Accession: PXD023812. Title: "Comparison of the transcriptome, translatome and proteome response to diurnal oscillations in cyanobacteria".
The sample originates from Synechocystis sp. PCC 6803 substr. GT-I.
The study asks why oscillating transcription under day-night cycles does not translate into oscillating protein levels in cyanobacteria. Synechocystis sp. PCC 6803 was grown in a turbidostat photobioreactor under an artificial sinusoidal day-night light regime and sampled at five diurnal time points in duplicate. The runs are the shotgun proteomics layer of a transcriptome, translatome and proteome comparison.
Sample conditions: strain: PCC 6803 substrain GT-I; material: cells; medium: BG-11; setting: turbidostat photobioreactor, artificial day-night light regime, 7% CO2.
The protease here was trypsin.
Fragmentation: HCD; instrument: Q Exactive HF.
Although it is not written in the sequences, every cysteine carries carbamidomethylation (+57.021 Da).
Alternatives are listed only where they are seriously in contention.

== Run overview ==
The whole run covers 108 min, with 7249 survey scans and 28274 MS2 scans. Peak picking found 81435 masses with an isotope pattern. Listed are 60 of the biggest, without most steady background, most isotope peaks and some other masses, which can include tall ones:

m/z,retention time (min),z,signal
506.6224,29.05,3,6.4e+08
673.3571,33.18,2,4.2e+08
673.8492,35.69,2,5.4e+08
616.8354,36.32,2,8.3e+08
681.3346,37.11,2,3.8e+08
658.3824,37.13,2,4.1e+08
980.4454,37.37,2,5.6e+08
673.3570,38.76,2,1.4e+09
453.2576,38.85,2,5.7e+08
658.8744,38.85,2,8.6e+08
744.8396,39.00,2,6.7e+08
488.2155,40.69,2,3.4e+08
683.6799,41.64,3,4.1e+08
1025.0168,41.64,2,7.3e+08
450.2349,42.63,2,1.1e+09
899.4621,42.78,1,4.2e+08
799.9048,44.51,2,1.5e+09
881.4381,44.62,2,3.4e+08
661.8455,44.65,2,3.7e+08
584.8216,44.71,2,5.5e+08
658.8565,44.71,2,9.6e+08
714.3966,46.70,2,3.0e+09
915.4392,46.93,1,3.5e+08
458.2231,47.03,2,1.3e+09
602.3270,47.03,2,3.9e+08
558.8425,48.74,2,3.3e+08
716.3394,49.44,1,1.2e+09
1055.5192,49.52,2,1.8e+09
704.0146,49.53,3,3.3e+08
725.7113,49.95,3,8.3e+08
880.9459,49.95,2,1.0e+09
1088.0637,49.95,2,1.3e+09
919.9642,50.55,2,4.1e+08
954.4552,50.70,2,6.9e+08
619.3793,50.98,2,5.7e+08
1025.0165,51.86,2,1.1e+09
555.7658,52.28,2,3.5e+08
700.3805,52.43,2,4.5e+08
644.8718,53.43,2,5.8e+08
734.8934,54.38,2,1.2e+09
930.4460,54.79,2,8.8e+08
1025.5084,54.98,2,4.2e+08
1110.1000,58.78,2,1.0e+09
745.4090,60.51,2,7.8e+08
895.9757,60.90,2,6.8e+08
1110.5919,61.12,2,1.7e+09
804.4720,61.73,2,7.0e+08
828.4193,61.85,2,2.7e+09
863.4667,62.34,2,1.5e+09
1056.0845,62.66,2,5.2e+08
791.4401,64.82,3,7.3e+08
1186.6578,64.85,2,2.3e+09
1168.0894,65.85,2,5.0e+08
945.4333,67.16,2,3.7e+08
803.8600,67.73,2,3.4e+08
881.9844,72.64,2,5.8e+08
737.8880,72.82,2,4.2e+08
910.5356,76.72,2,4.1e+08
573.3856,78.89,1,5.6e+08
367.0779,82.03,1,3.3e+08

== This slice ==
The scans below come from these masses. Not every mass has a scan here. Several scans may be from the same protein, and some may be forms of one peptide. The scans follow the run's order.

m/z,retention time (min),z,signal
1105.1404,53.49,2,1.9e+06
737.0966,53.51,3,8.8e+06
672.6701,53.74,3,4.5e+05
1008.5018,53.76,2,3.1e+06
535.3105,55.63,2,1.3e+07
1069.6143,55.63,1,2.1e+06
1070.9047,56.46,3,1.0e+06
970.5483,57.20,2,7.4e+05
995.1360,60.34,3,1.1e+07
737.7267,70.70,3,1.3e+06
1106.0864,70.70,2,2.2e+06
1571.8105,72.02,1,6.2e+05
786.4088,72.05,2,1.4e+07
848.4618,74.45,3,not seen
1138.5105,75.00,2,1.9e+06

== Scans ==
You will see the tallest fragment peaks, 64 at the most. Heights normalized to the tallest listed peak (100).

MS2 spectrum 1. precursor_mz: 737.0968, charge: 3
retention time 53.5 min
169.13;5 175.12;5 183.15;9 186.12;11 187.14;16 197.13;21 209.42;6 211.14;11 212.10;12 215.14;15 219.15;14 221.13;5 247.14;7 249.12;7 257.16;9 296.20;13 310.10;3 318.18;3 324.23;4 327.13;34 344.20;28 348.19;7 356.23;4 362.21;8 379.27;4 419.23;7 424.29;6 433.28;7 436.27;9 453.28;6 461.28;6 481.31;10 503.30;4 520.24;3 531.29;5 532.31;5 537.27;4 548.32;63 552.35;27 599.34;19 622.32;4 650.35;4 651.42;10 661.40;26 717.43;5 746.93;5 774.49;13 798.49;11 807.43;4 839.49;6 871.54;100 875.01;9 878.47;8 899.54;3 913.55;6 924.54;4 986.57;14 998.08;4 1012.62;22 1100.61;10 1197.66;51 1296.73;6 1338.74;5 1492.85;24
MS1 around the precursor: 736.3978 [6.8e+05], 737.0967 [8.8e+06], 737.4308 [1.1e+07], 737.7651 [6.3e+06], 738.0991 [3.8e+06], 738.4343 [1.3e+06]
Fragment assignments: 175.12: y(1) +R; 548.32: y(4) +PYI; 661.40: y(5) +I; 774.49: y(6) +I; 871.54: y(7) +P; 436.27: y(7)²⁺; 986.57: y(8) +D; 1100.61: y(9) +N; 1197.66: y(10) +P; 599.34: y(10)²⁺; 1296.73: y(11) +V; 1492.85: y(13) +PV; 746.93: y(13)²⁺; 839.49: y(15)²⁺ +GK; 875.01: y(16)²⁺ +A; 924.54: y(17)²⁺ +V; 998.08: y(18)²⁺ +F; 215.14: b(2) +IT; 362.21: b(3) +F; 461.28: b(4) +V; 532.31: b(5) +A; 717.43: b(7) +GK; 913.55: b(9) +PV; 1012.62: b(10) +V; 1338.74: b(13) +PND; 531.29: y(4)-NH3; 197.13: b(2)-H2O; 344.20: b(3)-H2O; 187.14: a(2); 433.28: a(4); 183.15: int. PI-CO; 186.12: int. GK; 211.14: int. PI; 212.10: int. PN; 219.15: int. FV-CO; 221.13: int. TF-CO; 247.14: int. FV; 249.12: int. TF; 257.16: int. AGK; 296.20: int. PVV; 318.18: int. FVA; 324.23: int. PII; 327.13: int. PND; 348.19: int. TFV; 356.23: int. VAGK; 419.23: int. TFVA; 424.29: int. KPVV; 537.27: int. PNDPI; 622.32: int. PVVPND; 650.35: int. PNDPII
Leading candidate: ITFVAGKPVVPNDPIIPYIR
P(correct): 99%
Source protein: Isocitrate dehydrogenase [NADP] (icd, P80046)

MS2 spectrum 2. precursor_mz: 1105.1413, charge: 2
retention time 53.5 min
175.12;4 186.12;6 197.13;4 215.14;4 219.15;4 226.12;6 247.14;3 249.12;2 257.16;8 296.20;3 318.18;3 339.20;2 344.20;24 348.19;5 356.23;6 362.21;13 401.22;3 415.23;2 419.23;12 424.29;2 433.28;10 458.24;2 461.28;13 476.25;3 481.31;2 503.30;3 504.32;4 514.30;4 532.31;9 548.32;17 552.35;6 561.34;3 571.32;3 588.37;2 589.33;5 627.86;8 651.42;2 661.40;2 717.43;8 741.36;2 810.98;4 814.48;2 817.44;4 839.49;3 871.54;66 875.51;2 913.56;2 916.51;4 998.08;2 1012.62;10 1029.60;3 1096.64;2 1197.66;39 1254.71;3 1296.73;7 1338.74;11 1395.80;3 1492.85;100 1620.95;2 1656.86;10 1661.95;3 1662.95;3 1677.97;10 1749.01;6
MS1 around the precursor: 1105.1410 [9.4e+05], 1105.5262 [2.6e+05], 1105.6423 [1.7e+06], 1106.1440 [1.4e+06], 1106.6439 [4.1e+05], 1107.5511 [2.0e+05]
The same neutral mass as scan 1, in a different charge state and at about the same time. Shared peaks include scan 1's y(4), y(5), y(7), y(10), y(11), y(13), y(15)²⁺ and y(18)²⁺.
Fragment assignments: 175.12: y(1) +R; 548.32: y(4) +PYI; 661.40: y(5) +I; 871.54: y(7) +PI; 1197.66: y(10) +PND; 1296.73: y(11) +V; 1395.80: y(12) +V; 1492.85: y(13) +P; 1620.95: y(14) +K; 810.98: y(14)²⁺; 1677.97: y(15) +G; 839.49: y(15)²⁺; 1749.01: y(16) +A; 998.08: y(18)²⁺ +FV; 215.14: b(2) +IT; 362.21: b(3) +F; 461.28: b(4) +V; 532.31: b(5) +A; 589.33: b(6) +G; 717.43: b(7) +K; 814.48: b(8) +P; 913.56: b(9) +V; 1012.62: b(10) +V; 1338.74: b(13) +PND; 1661.95: b(16) +PII; 197.13: b(2)-H2O; 344.20: b(3)-H2O; 514.30: b(5)-H2O; 571.32: b(6)-H2O; 433.28: a(4); 504.32: a(5); 561.34: a(6); 1096.64: p-NH3²⁺; 186.12: int. GK; 219.15: int. FV-CO; 247.14: int. FV; 249.12: int. TF; 257.16: int. AGK; 296.20: int. PVV; 318.18: int. FVA; 348.19: int. TFV; 356.23: int. VAGK; 419.23: int. TFVA; 424.29: int. KPVV; 1662.95: b(16)+i
Leading candidate: ITFVAGKPVVPNDPIIPYIR
P(correct): 99%
Source protein: Isocitrate dehydrogenase [NADP] (icd, P80046)

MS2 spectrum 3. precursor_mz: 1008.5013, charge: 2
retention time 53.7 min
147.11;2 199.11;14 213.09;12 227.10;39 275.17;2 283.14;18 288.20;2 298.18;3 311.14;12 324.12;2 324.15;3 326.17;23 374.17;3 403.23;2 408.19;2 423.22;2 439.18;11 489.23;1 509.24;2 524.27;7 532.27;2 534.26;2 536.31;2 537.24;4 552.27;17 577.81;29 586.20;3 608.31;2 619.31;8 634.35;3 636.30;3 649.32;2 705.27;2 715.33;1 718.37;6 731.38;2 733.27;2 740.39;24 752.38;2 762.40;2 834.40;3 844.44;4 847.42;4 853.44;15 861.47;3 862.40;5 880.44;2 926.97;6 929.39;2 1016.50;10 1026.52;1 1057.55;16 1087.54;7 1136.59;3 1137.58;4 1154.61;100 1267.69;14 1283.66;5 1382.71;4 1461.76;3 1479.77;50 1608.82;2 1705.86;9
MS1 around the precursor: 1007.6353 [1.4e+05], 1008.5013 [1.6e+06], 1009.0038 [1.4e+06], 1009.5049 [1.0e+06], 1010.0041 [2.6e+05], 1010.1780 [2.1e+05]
Fragment assignments: 147.11: y(1) +K; 275.17: y(2) +Q; 403.23: y(3) +Q; 532.27: y(4) +E; 619.31: y(5) +S; 718.37: y(6) +V; 847.42: y(7) +E; 1057.55: y(9) +PL; 1154.61: y(10) +P; 577.81: y(10)²⁺; 1267.69: y(11) +L; 634.35: y(11)²⁺; 1382.71: y(12) +D; 1479.77: y(13) +P; 740.39: y(13)²⁺; 1608.82: y(14) +E; 1705.86: y(15) +P; 853.44: y(15)²⁺; 926.97: y(16)²⁺ +F; 311.14: b(2) +YF; 408.19: b(3) +P; 537.24: b(4) +E; 862.40: b(7) +PDL; 1136.59: y(10)-H2O; 1137.58: y(10)-NH3; 1461.76: y(13)-H2O; 731.38: y(13)-H2O²⁺; 844.44: y(15)-H2O²⁺; 283.14: a(2); 509.24: a(4); 834.40: a(7); 199.11: int. PE-CO; 213.09: int. PD; 227.10: int. PE; 324.15: int. PEP; 326.17: int. PDL; 374.17: int. FPE; 423.22: int. PDLP; 439.18: int. PEPD; 536.31: int. PPLEV; 552.27: int. PEPDL; 649.32: int. PEPDLP
Leading candidate: YFPEPDLPPLEVSEQQK
P(correct): 99%
Source protein: Aspartyl/glutamyl-tRNA(Asn/Gln) amidotransferase subunit B (gatB, P74215)

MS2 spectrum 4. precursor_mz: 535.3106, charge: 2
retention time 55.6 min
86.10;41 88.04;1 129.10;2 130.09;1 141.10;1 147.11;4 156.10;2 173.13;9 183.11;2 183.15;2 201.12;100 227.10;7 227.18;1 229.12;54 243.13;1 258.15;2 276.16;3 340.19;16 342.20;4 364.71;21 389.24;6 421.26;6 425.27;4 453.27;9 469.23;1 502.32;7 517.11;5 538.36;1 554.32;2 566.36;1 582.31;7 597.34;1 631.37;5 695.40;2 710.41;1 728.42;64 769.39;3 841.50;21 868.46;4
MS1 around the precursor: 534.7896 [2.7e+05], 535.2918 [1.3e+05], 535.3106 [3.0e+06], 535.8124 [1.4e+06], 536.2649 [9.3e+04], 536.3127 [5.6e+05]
Fragment assignments: 147.11: y(1) +K; 276.16: y(2) +E; 389.24: y(3) +L; 502.32: y(4) +L; 631.37: y(5) +E; 728.42: y(6) +P; 364.71: y(6)²⁺; 841.50: y(7) +L; 421.26: y(7)²⁺; 229.12: b(2) +DI; 342.20: b(3) +L; 129.10: y(1)-H2O; 130.09: y(1)-NH3; 258.15: y(2)-H2O; 710.41: y(6)-H2O; 88.04: a(1); 201.12: a(2); 227.10: int. PE; 227.18: int. IL; 243.13: int. EL; 340.19: int. LPE; 453.27: int. ILPE; 582.31: int. PELLE; 86.10: immonium L/I
Leading candidate: DILPELLEK
P(correct): 99%
Source protein: Aspartyl/glutamyl-tRNA(Asn/Gln) amidotransferase subunit B (gatB, P74215)

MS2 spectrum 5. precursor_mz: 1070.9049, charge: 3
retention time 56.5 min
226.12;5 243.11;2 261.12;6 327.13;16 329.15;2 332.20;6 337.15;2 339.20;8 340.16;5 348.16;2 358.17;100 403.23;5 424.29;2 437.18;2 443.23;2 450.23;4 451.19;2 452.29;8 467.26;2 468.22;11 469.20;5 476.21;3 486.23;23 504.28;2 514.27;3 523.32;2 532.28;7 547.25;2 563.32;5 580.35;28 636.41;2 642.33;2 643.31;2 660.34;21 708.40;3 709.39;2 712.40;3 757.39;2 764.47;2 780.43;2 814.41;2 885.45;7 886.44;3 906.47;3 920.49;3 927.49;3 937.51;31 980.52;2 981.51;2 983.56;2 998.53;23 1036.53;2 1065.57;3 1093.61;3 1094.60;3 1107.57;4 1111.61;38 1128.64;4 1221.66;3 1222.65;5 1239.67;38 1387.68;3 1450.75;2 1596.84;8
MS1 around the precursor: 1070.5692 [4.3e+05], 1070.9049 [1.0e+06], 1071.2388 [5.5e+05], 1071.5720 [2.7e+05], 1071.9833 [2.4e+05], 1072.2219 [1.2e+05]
Fragment assignments: none
Leading candidate: unidentified

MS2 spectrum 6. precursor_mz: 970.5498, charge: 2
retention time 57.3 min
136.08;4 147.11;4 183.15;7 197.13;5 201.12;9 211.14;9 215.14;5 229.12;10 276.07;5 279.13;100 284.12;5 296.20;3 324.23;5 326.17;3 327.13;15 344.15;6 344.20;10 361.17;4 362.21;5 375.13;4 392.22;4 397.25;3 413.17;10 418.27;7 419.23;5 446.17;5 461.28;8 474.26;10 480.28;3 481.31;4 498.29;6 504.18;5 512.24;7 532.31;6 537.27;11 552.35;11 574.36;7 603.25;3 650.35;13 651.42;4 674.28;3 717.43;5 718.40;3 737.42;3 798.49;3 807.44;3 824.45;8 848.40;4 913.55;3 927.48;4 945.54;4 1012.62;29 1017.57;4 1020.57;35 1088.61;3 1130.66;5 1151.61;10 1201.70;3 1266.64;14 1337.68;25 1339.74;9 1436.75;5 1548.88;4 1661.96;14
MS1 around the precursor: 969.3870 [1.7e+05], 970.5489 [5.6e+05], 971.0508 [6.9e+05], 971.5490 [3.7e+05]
Compared with scan 2, this peptide measures about 269.18 Da lighter. The peaks in common include that scan's b(2), b(3), b(4), b(5), b(7), b(9), b(10) and b(16). Moved by the same mass: scan 2's y(4) to 279.13 (y(2) here), y(5) to 392.22 (y(3) here).
Fragment assignments: 279.13: y(2) +PY; 392.22: y(3) +I; 215.14: b(2) +IT; 362.21: b(3) +F; 461.28: b(4) +V; 532.31: b(5) +A; 717.43: b(7) +GK; 913.55: b(9) +PV; 1012.62: b(10) +V; 718.40: b(14)²⁺; 1548.88: b(15) +I; 1661.96: b(16) +I; 197.13: b(2)-H2O; 344.20: b(3)-H2O; 296.20: int. PVV; 324.23: int. PII; 326.17: int. DPI; 327.13: int. PND; 419.23: int. TFVA; 537.27: int. PNDPI; 650.35: int. PNDPII; 136.08: immonium Y
Leading candidate: ITFVAGKPVVPNDPIIPY
P(correct): 99%
Source protein: Isocitrate dehydrogenase [NADP] (icd, P80046)

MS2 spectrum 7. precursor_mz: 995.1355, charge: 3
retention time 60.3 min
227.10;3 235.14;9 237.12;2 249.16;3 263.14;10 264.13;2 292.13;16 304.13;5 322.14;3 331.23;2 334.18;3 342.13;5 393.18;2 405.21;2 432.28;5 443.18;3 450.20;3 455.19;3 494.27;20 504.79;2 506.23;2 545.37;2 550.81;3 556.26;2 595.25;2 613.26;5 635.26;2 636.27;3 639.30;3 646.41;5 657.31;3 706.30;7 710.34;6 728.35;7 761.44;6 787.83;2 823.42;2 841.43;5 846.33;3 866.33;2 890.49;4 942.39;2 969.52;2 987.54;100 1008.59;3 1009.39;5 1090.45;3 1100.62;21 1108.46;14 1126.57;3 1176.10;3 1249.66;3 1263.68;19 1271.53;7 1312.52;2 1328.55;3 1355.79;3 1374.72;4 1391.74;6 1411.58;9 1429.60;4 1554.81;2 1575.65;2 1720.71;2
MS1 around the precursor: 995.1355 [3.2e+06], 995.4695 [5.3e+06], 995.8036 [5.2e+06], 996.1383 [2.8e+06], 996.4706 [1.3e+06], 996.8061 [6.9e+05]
Fragment assignments: none
Leading candidate: no peptide assigned

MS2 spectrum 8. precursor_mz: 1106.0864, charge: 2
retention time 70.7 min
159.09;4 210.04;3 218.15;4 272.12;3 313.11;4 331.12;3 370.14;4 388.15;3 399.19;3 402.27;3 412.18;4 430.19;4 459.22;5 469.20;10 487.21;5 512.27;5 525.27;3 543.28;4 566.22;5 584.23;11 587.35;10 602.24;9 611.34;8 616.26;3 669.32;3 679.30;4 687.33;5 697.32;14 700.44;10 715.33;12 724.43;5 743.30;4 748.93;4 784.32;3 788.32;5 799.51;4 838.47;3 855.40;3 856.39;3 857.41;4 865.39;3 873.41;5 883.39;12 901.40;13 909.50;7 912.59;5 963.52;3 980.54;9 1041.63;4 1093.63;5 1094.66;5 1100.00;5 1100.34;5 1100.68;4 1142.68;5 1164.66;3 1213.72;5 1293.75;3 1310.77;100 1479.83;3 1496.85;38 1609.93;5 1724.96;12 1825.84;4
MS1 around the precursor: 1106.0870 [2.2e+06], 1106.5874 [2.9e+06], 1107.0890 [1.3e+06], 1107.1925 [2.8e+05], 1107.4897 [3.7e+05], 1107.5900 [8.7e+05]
Fragment assignments: 218.15: y(2) +AK; 402.27: y(4) +AI; 587.35: y(6) +NA; 700.44: y(7) +I; 799.51: y(8) +V; 912.59: y(9) +L; 1041.63: y(10) +E; 1142.68: y(11) +T; 1213.72: y(12) +A; 1310.77: y(13) +P; 1496.85: y(14) +W; 748.93: y(14)²⁺; 1609.93: y(15) +I; 1724.96: y(16) +D; 331.12: b(4); 388.15: b(5) +G; 487.21: b(6) +V; 602.24: b(7) +D; 715.33: b(8) +I; 901.40: b(9) +W; 1293.75: y(13)-NH3; 1479.83: y(14)-NH3; 313.11: b(4)-H2O; 370.14: b(5)-H2O; 469.20: b(6)-H2O; 584.23: b(7)-H2O; 697.32: b(8)-H2O; 883.39: b(9)-H2O; 459.22: a(6); 687.33: a(8); 873.41: a(9); 272.12: int. GVD; 399.19: int. PATE; 512.27: int. PATEL; 611.34: int. PATELV; 159.09: immonium W
Leading candidate: GDGTGVDIWPATELVINAAIAK
P(correct): 99%
Source protein: Isocitrate dehydrogenase [NADP] (icd, P80046)

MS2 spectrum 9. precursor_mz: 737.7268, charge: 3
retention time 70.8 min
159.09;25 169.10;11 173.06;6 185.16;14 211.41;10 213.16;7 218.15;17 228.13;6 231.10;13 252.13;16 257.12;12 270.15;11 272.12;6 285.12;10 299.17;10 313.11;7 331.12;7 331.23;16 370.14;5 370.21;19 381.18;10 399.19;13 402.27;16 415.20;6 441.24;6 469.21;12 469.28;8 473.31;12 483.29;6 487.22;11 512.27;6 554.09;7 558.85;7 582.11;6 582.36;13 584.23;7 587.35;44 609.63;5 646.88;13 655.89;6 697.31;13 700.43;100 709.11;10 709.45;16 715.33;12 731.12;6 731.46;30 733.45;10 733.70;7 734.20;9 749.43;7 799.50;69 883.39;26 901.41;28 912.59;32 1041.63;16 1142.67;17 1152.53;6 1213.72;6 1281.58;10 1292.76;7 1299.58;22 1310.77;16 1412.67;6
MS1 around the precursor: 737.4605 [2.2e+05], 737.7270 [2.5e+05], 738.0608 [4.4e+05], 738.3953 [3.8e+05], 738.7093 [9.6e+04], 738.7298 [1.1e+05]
The same neutral mass as scan 8, at another charge and at about the same time. Shared peaks include scan 8's y(6), y(7), y(8), y(9), y(10), y(11), y(12) and y(13).
Fragment assignments: 218.15: y(2) +AK; 331.23: y(3) +I; 402.27: y(4) +A; 473.31: y(5) +A; 587.35: y(6) +N; 700.43: y(7) +I; 799.50: y(8) +V; 912.59: y(9) +L; 1041.63: y(10) +E; 1142.67: y(11) +T; 1213.72: y(12) +A; 1310.77: y(13) +P; 655.89: y(13)²⁺; 173.06: b(2) +GD; 331.12: b(4) +GT; 487.22: b(6) +GV; 715.33: b(8) +DI; 901.41: b(9) +W; 1299.58: b(13); 1412.67: b(14) +L; 1292.76: y(13)-H2O; 646.88: y(13)-H2O²⁺; 313.11: b(4)-H2O; 370.14: b(5)-H2O; 469.21: b(6)-H2O; 584.23: b(7)-H2O; 697.31: b(8)-H2O; 883.39: b(9)-H2O; 1152.53: b(12)-H2O; 1281.58: b(13)-H2O; 169.10: int. PA; 185.16: int. LV-CO; 213.16: int. LV; 228.13: int. IN; 231.10: int. TE; 252.13: int. PAT-H2O; 257.12: int. NAA; 270.15: int. PAT; 272.12: int. GVD; 299.17: int. INA; 370.21: int. INAA; 399.19: int. PATE; 415.20: int. DIW; 512.27: int. PATEL; 159.09: immonium W
Leading candidate: GDGTGVDIWPATELVINAAIAK
P(correct): 99%
Source protein: Isocitrate dehydrogenase [NADP] (icd, P80046)

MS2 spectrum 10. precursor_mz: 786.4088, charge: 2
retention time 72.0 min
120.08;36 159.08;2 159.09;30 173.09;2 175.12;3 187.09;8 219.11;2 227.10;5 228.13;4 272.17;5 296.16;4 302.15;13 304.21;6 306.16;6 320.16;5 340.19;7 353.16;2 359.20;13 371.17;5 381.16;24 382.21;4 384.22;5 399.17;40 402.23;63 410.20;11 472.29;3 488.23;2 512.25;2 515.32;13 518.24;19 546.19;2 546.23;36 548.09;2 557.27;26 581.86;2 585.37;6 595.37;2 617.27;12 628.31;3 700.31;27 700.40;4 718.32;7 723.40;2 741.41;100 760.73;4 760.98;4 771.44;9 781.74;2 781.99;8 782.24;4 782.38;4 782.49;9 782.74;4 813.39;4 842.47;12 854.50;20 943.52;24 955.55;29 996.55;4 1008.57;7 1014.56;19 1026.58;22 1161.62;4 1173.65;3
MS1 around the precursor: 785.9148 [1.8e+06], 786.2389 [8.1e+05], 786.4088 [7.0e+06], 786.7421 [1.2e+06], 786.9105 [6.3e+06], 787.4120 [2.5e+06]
Fragment assignments: 402.23: y(4); 515.32: y(5) +L; 741.41: y(7) +PE; 854.50: y(8) +L; 955.55: y(9) +T; 1026.58: y(10) +A; 1173.65: y(11) +F; 399.17: b(3) +(-17.03)-QTW; 546.23: b(4) +F; 617.27: b(5) +A; 718.32: b(6) +T; 384.22: y(4)-H2O; 723.40: y(7)-H2O; 1008.57: y(10)-H2O; 381.16: b(3)-H2O; 700.31: b(6)-H2O; 813.39: b(7)-H2O; 371.17: a(3); 518.24: a(4); 173.09: int. AT; 219.11: int. FA; 227.10: int. PE; 302.15: int. FAT-H2O; 320.16: int. FAT; 340.19: int. LPE; 120.08: immonium F; 159.09: immonium W
Leading candidate: (-17.03)-QTWFATLPELPSAK
P(correct): 99%
Source protein: Aspartyl/glutamyl-tRNA(Asn/Gln) amidotransferase subunit B (gatB, P74215)

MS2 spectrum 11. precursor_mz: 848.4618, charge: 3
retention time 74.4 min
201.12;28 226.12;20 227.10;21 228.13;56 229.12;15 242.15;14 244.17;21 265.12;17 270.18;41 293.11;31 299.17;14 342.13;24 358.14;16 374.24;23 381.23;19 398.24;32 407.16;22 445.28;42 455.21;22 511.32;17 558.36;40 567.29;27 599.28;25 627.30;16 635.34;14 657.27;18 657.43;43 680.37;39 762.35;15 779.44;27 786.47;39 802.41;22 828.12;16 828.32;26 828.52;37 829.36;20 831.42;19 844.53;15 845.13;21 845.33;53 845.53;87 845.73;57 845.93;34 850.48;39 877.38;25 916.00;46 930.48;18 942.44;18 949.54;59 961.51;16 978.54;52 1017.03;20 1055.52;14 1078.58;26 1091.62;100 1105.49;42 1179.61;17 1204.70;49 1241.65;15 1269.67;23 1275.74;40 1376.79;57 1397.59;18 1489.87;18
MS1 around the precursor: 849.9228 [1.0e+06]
Fragment assignments: 244.17: y(2) +PK; 381.23: y(3) +H; 567.29: y(5) +AD; 680.37: y(6) +I; 779.44: y(7) +V; 850.48: y(8) +A; 978.54: y(9) +Q; 1091.62: y(10) +I; 1204.70: y(11) +I; 1275.74: y(12) +A; 1376.79: y(13) +T; 1489.87: y(14) +L; 916.00: y(17)²⁺ +PDE; 1017.03: y(19)²⁺ +SD; 270.18: b(3) +GLV; 398.24: b(4) +Q; 511.32: b(5) +I; 961.51: y(9)-NH3; 299.17: int. QAV; 342.13: int. PDE; 455.21: int. PDEL; 627.30: int. PDELTA
Leading candidate: GLVQISDPDELTAIIQAVIADHPK
P(correct): 99%
Source protein: Aspartyl/glutamyl-tRNA(Asn/Gln) amidotransferase subunit B (gatB, P74215)

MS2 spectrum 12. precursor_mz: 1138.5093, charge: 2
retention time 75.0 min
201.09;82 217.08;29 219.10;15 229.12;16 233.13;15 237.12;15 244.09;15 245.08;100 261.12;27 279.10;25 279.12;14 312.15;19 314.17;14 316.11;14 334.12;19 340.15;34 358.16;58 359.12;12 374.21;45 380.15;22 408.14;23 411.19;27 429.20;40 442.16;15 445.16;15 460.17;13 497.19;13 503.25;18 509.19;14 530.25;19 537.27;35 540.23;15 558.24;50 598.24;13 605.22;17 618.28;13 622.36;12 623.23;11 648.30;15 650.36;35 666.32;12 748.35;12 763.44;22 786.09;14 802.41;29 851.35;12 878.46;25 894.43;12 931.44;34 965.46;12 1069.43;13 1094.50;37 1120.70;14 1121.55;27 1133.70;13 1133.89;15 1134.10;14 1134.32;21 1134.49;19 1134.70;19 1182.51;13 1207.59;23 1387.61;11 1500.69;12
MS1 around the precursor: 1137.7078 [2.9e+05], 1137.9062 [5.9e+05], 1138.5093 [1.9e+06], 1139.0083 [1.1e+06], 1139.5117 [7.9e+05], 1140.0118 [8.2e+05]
Fragment assignments: 219.10: y(2) +EA; 334.12: y(3) +D; 497.19: y(4) +Y; 598.24: y(5) +T; 1069.43: y(9); 1182.51: y(10) +L; 245.08: b(2) +ED; 358.16: b(3) +L; 429.20: b(4) +A; 558.24: b(5) +E; 931.44: b(8) +PYL; 1094.50: b(9) +Y; 1207.59: b(10) +L; 201.09: y(2)-H2O; 316.11: y(3)-H2O; 340.15: b(3)-H2O; 411.19: b(4)-H2O; 540.23: b(5)-H2O; 217.08: a(2); 530.25: a(5); 229.12: int. DL; 233.13: int. PY-CO; 244.09: int. NE; 261.12: int. PY; 279.10: int. YD; 314.17: int. LAE; 359.12: int. DNE; 374.21: int. PYL; 380.15: int. TYD; 408.14: int. YDE; 460.17: int. DNET; 503.25: int. EPYL; 509.19: int. ETYD; 537.27: int. PYLY; 650.36: int. PYLYL; 763.44: int. PYLYLL
Leading candidate: EDLAEPYLYLLDNETYDEA
P(correct): 99%
Source protein: Uncharacterized protein ssl0461 (ssl0461, P73882)

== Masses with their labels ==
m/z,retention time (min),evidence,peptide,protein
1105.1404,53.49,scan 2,ITFVAGKPVVPNDPIIPYIR,icd
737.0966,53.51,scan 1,ITFVAGKPVVPNDPIIPYIR,icd
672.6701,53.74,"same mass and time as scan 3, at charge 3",YFPEPDLPPLEVSEQQK,gatB
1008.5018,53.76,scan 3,YFPEPDLPPLEVSEQQK,gatB
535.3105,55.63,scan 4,DILPELLEK,gatB
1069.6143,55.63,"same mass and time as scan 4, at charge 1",DILPELLEK,gatB
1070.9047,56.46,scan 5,no label,-
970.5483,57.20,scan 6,ITFVAGKPVVPNDPIIPY,icd
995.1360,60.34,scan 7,no label,-
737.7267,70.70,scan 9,GDGTGVDIWPATELVINAAIAK,icd
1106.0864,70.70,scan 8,GDGTGVDIWPATELVINAAIAK,icd
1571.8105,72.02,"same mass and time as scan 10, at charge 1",(-17.03)-QTWFATLPELPSAK,gatB
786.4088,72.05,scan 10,(-17.03)-QTWFATLPELPSAK,gatB
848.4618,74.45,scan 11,GLVQISDPDELTAIIQAVIADHPK,gatB
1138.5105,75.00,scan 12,EDLAEPYLYLLDNETYDEA,ssl0461

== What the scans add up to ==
- Scans 1, 2, 6, 8 and 9: 3 peptides of Isocitrate dehydrogenase [NADP] (icd, P80046). These scans cover residues 14-55 of its 475 residues.
- Scans 3, 4, 10 and 11: 4 peptides of Aspartyl/glutamyl-tRNA(Asn/Gln) amidotransferase subunit B (gatB, P74215). These scans cover residues 289-319, 408-416 and 428-451 of its 495 residues.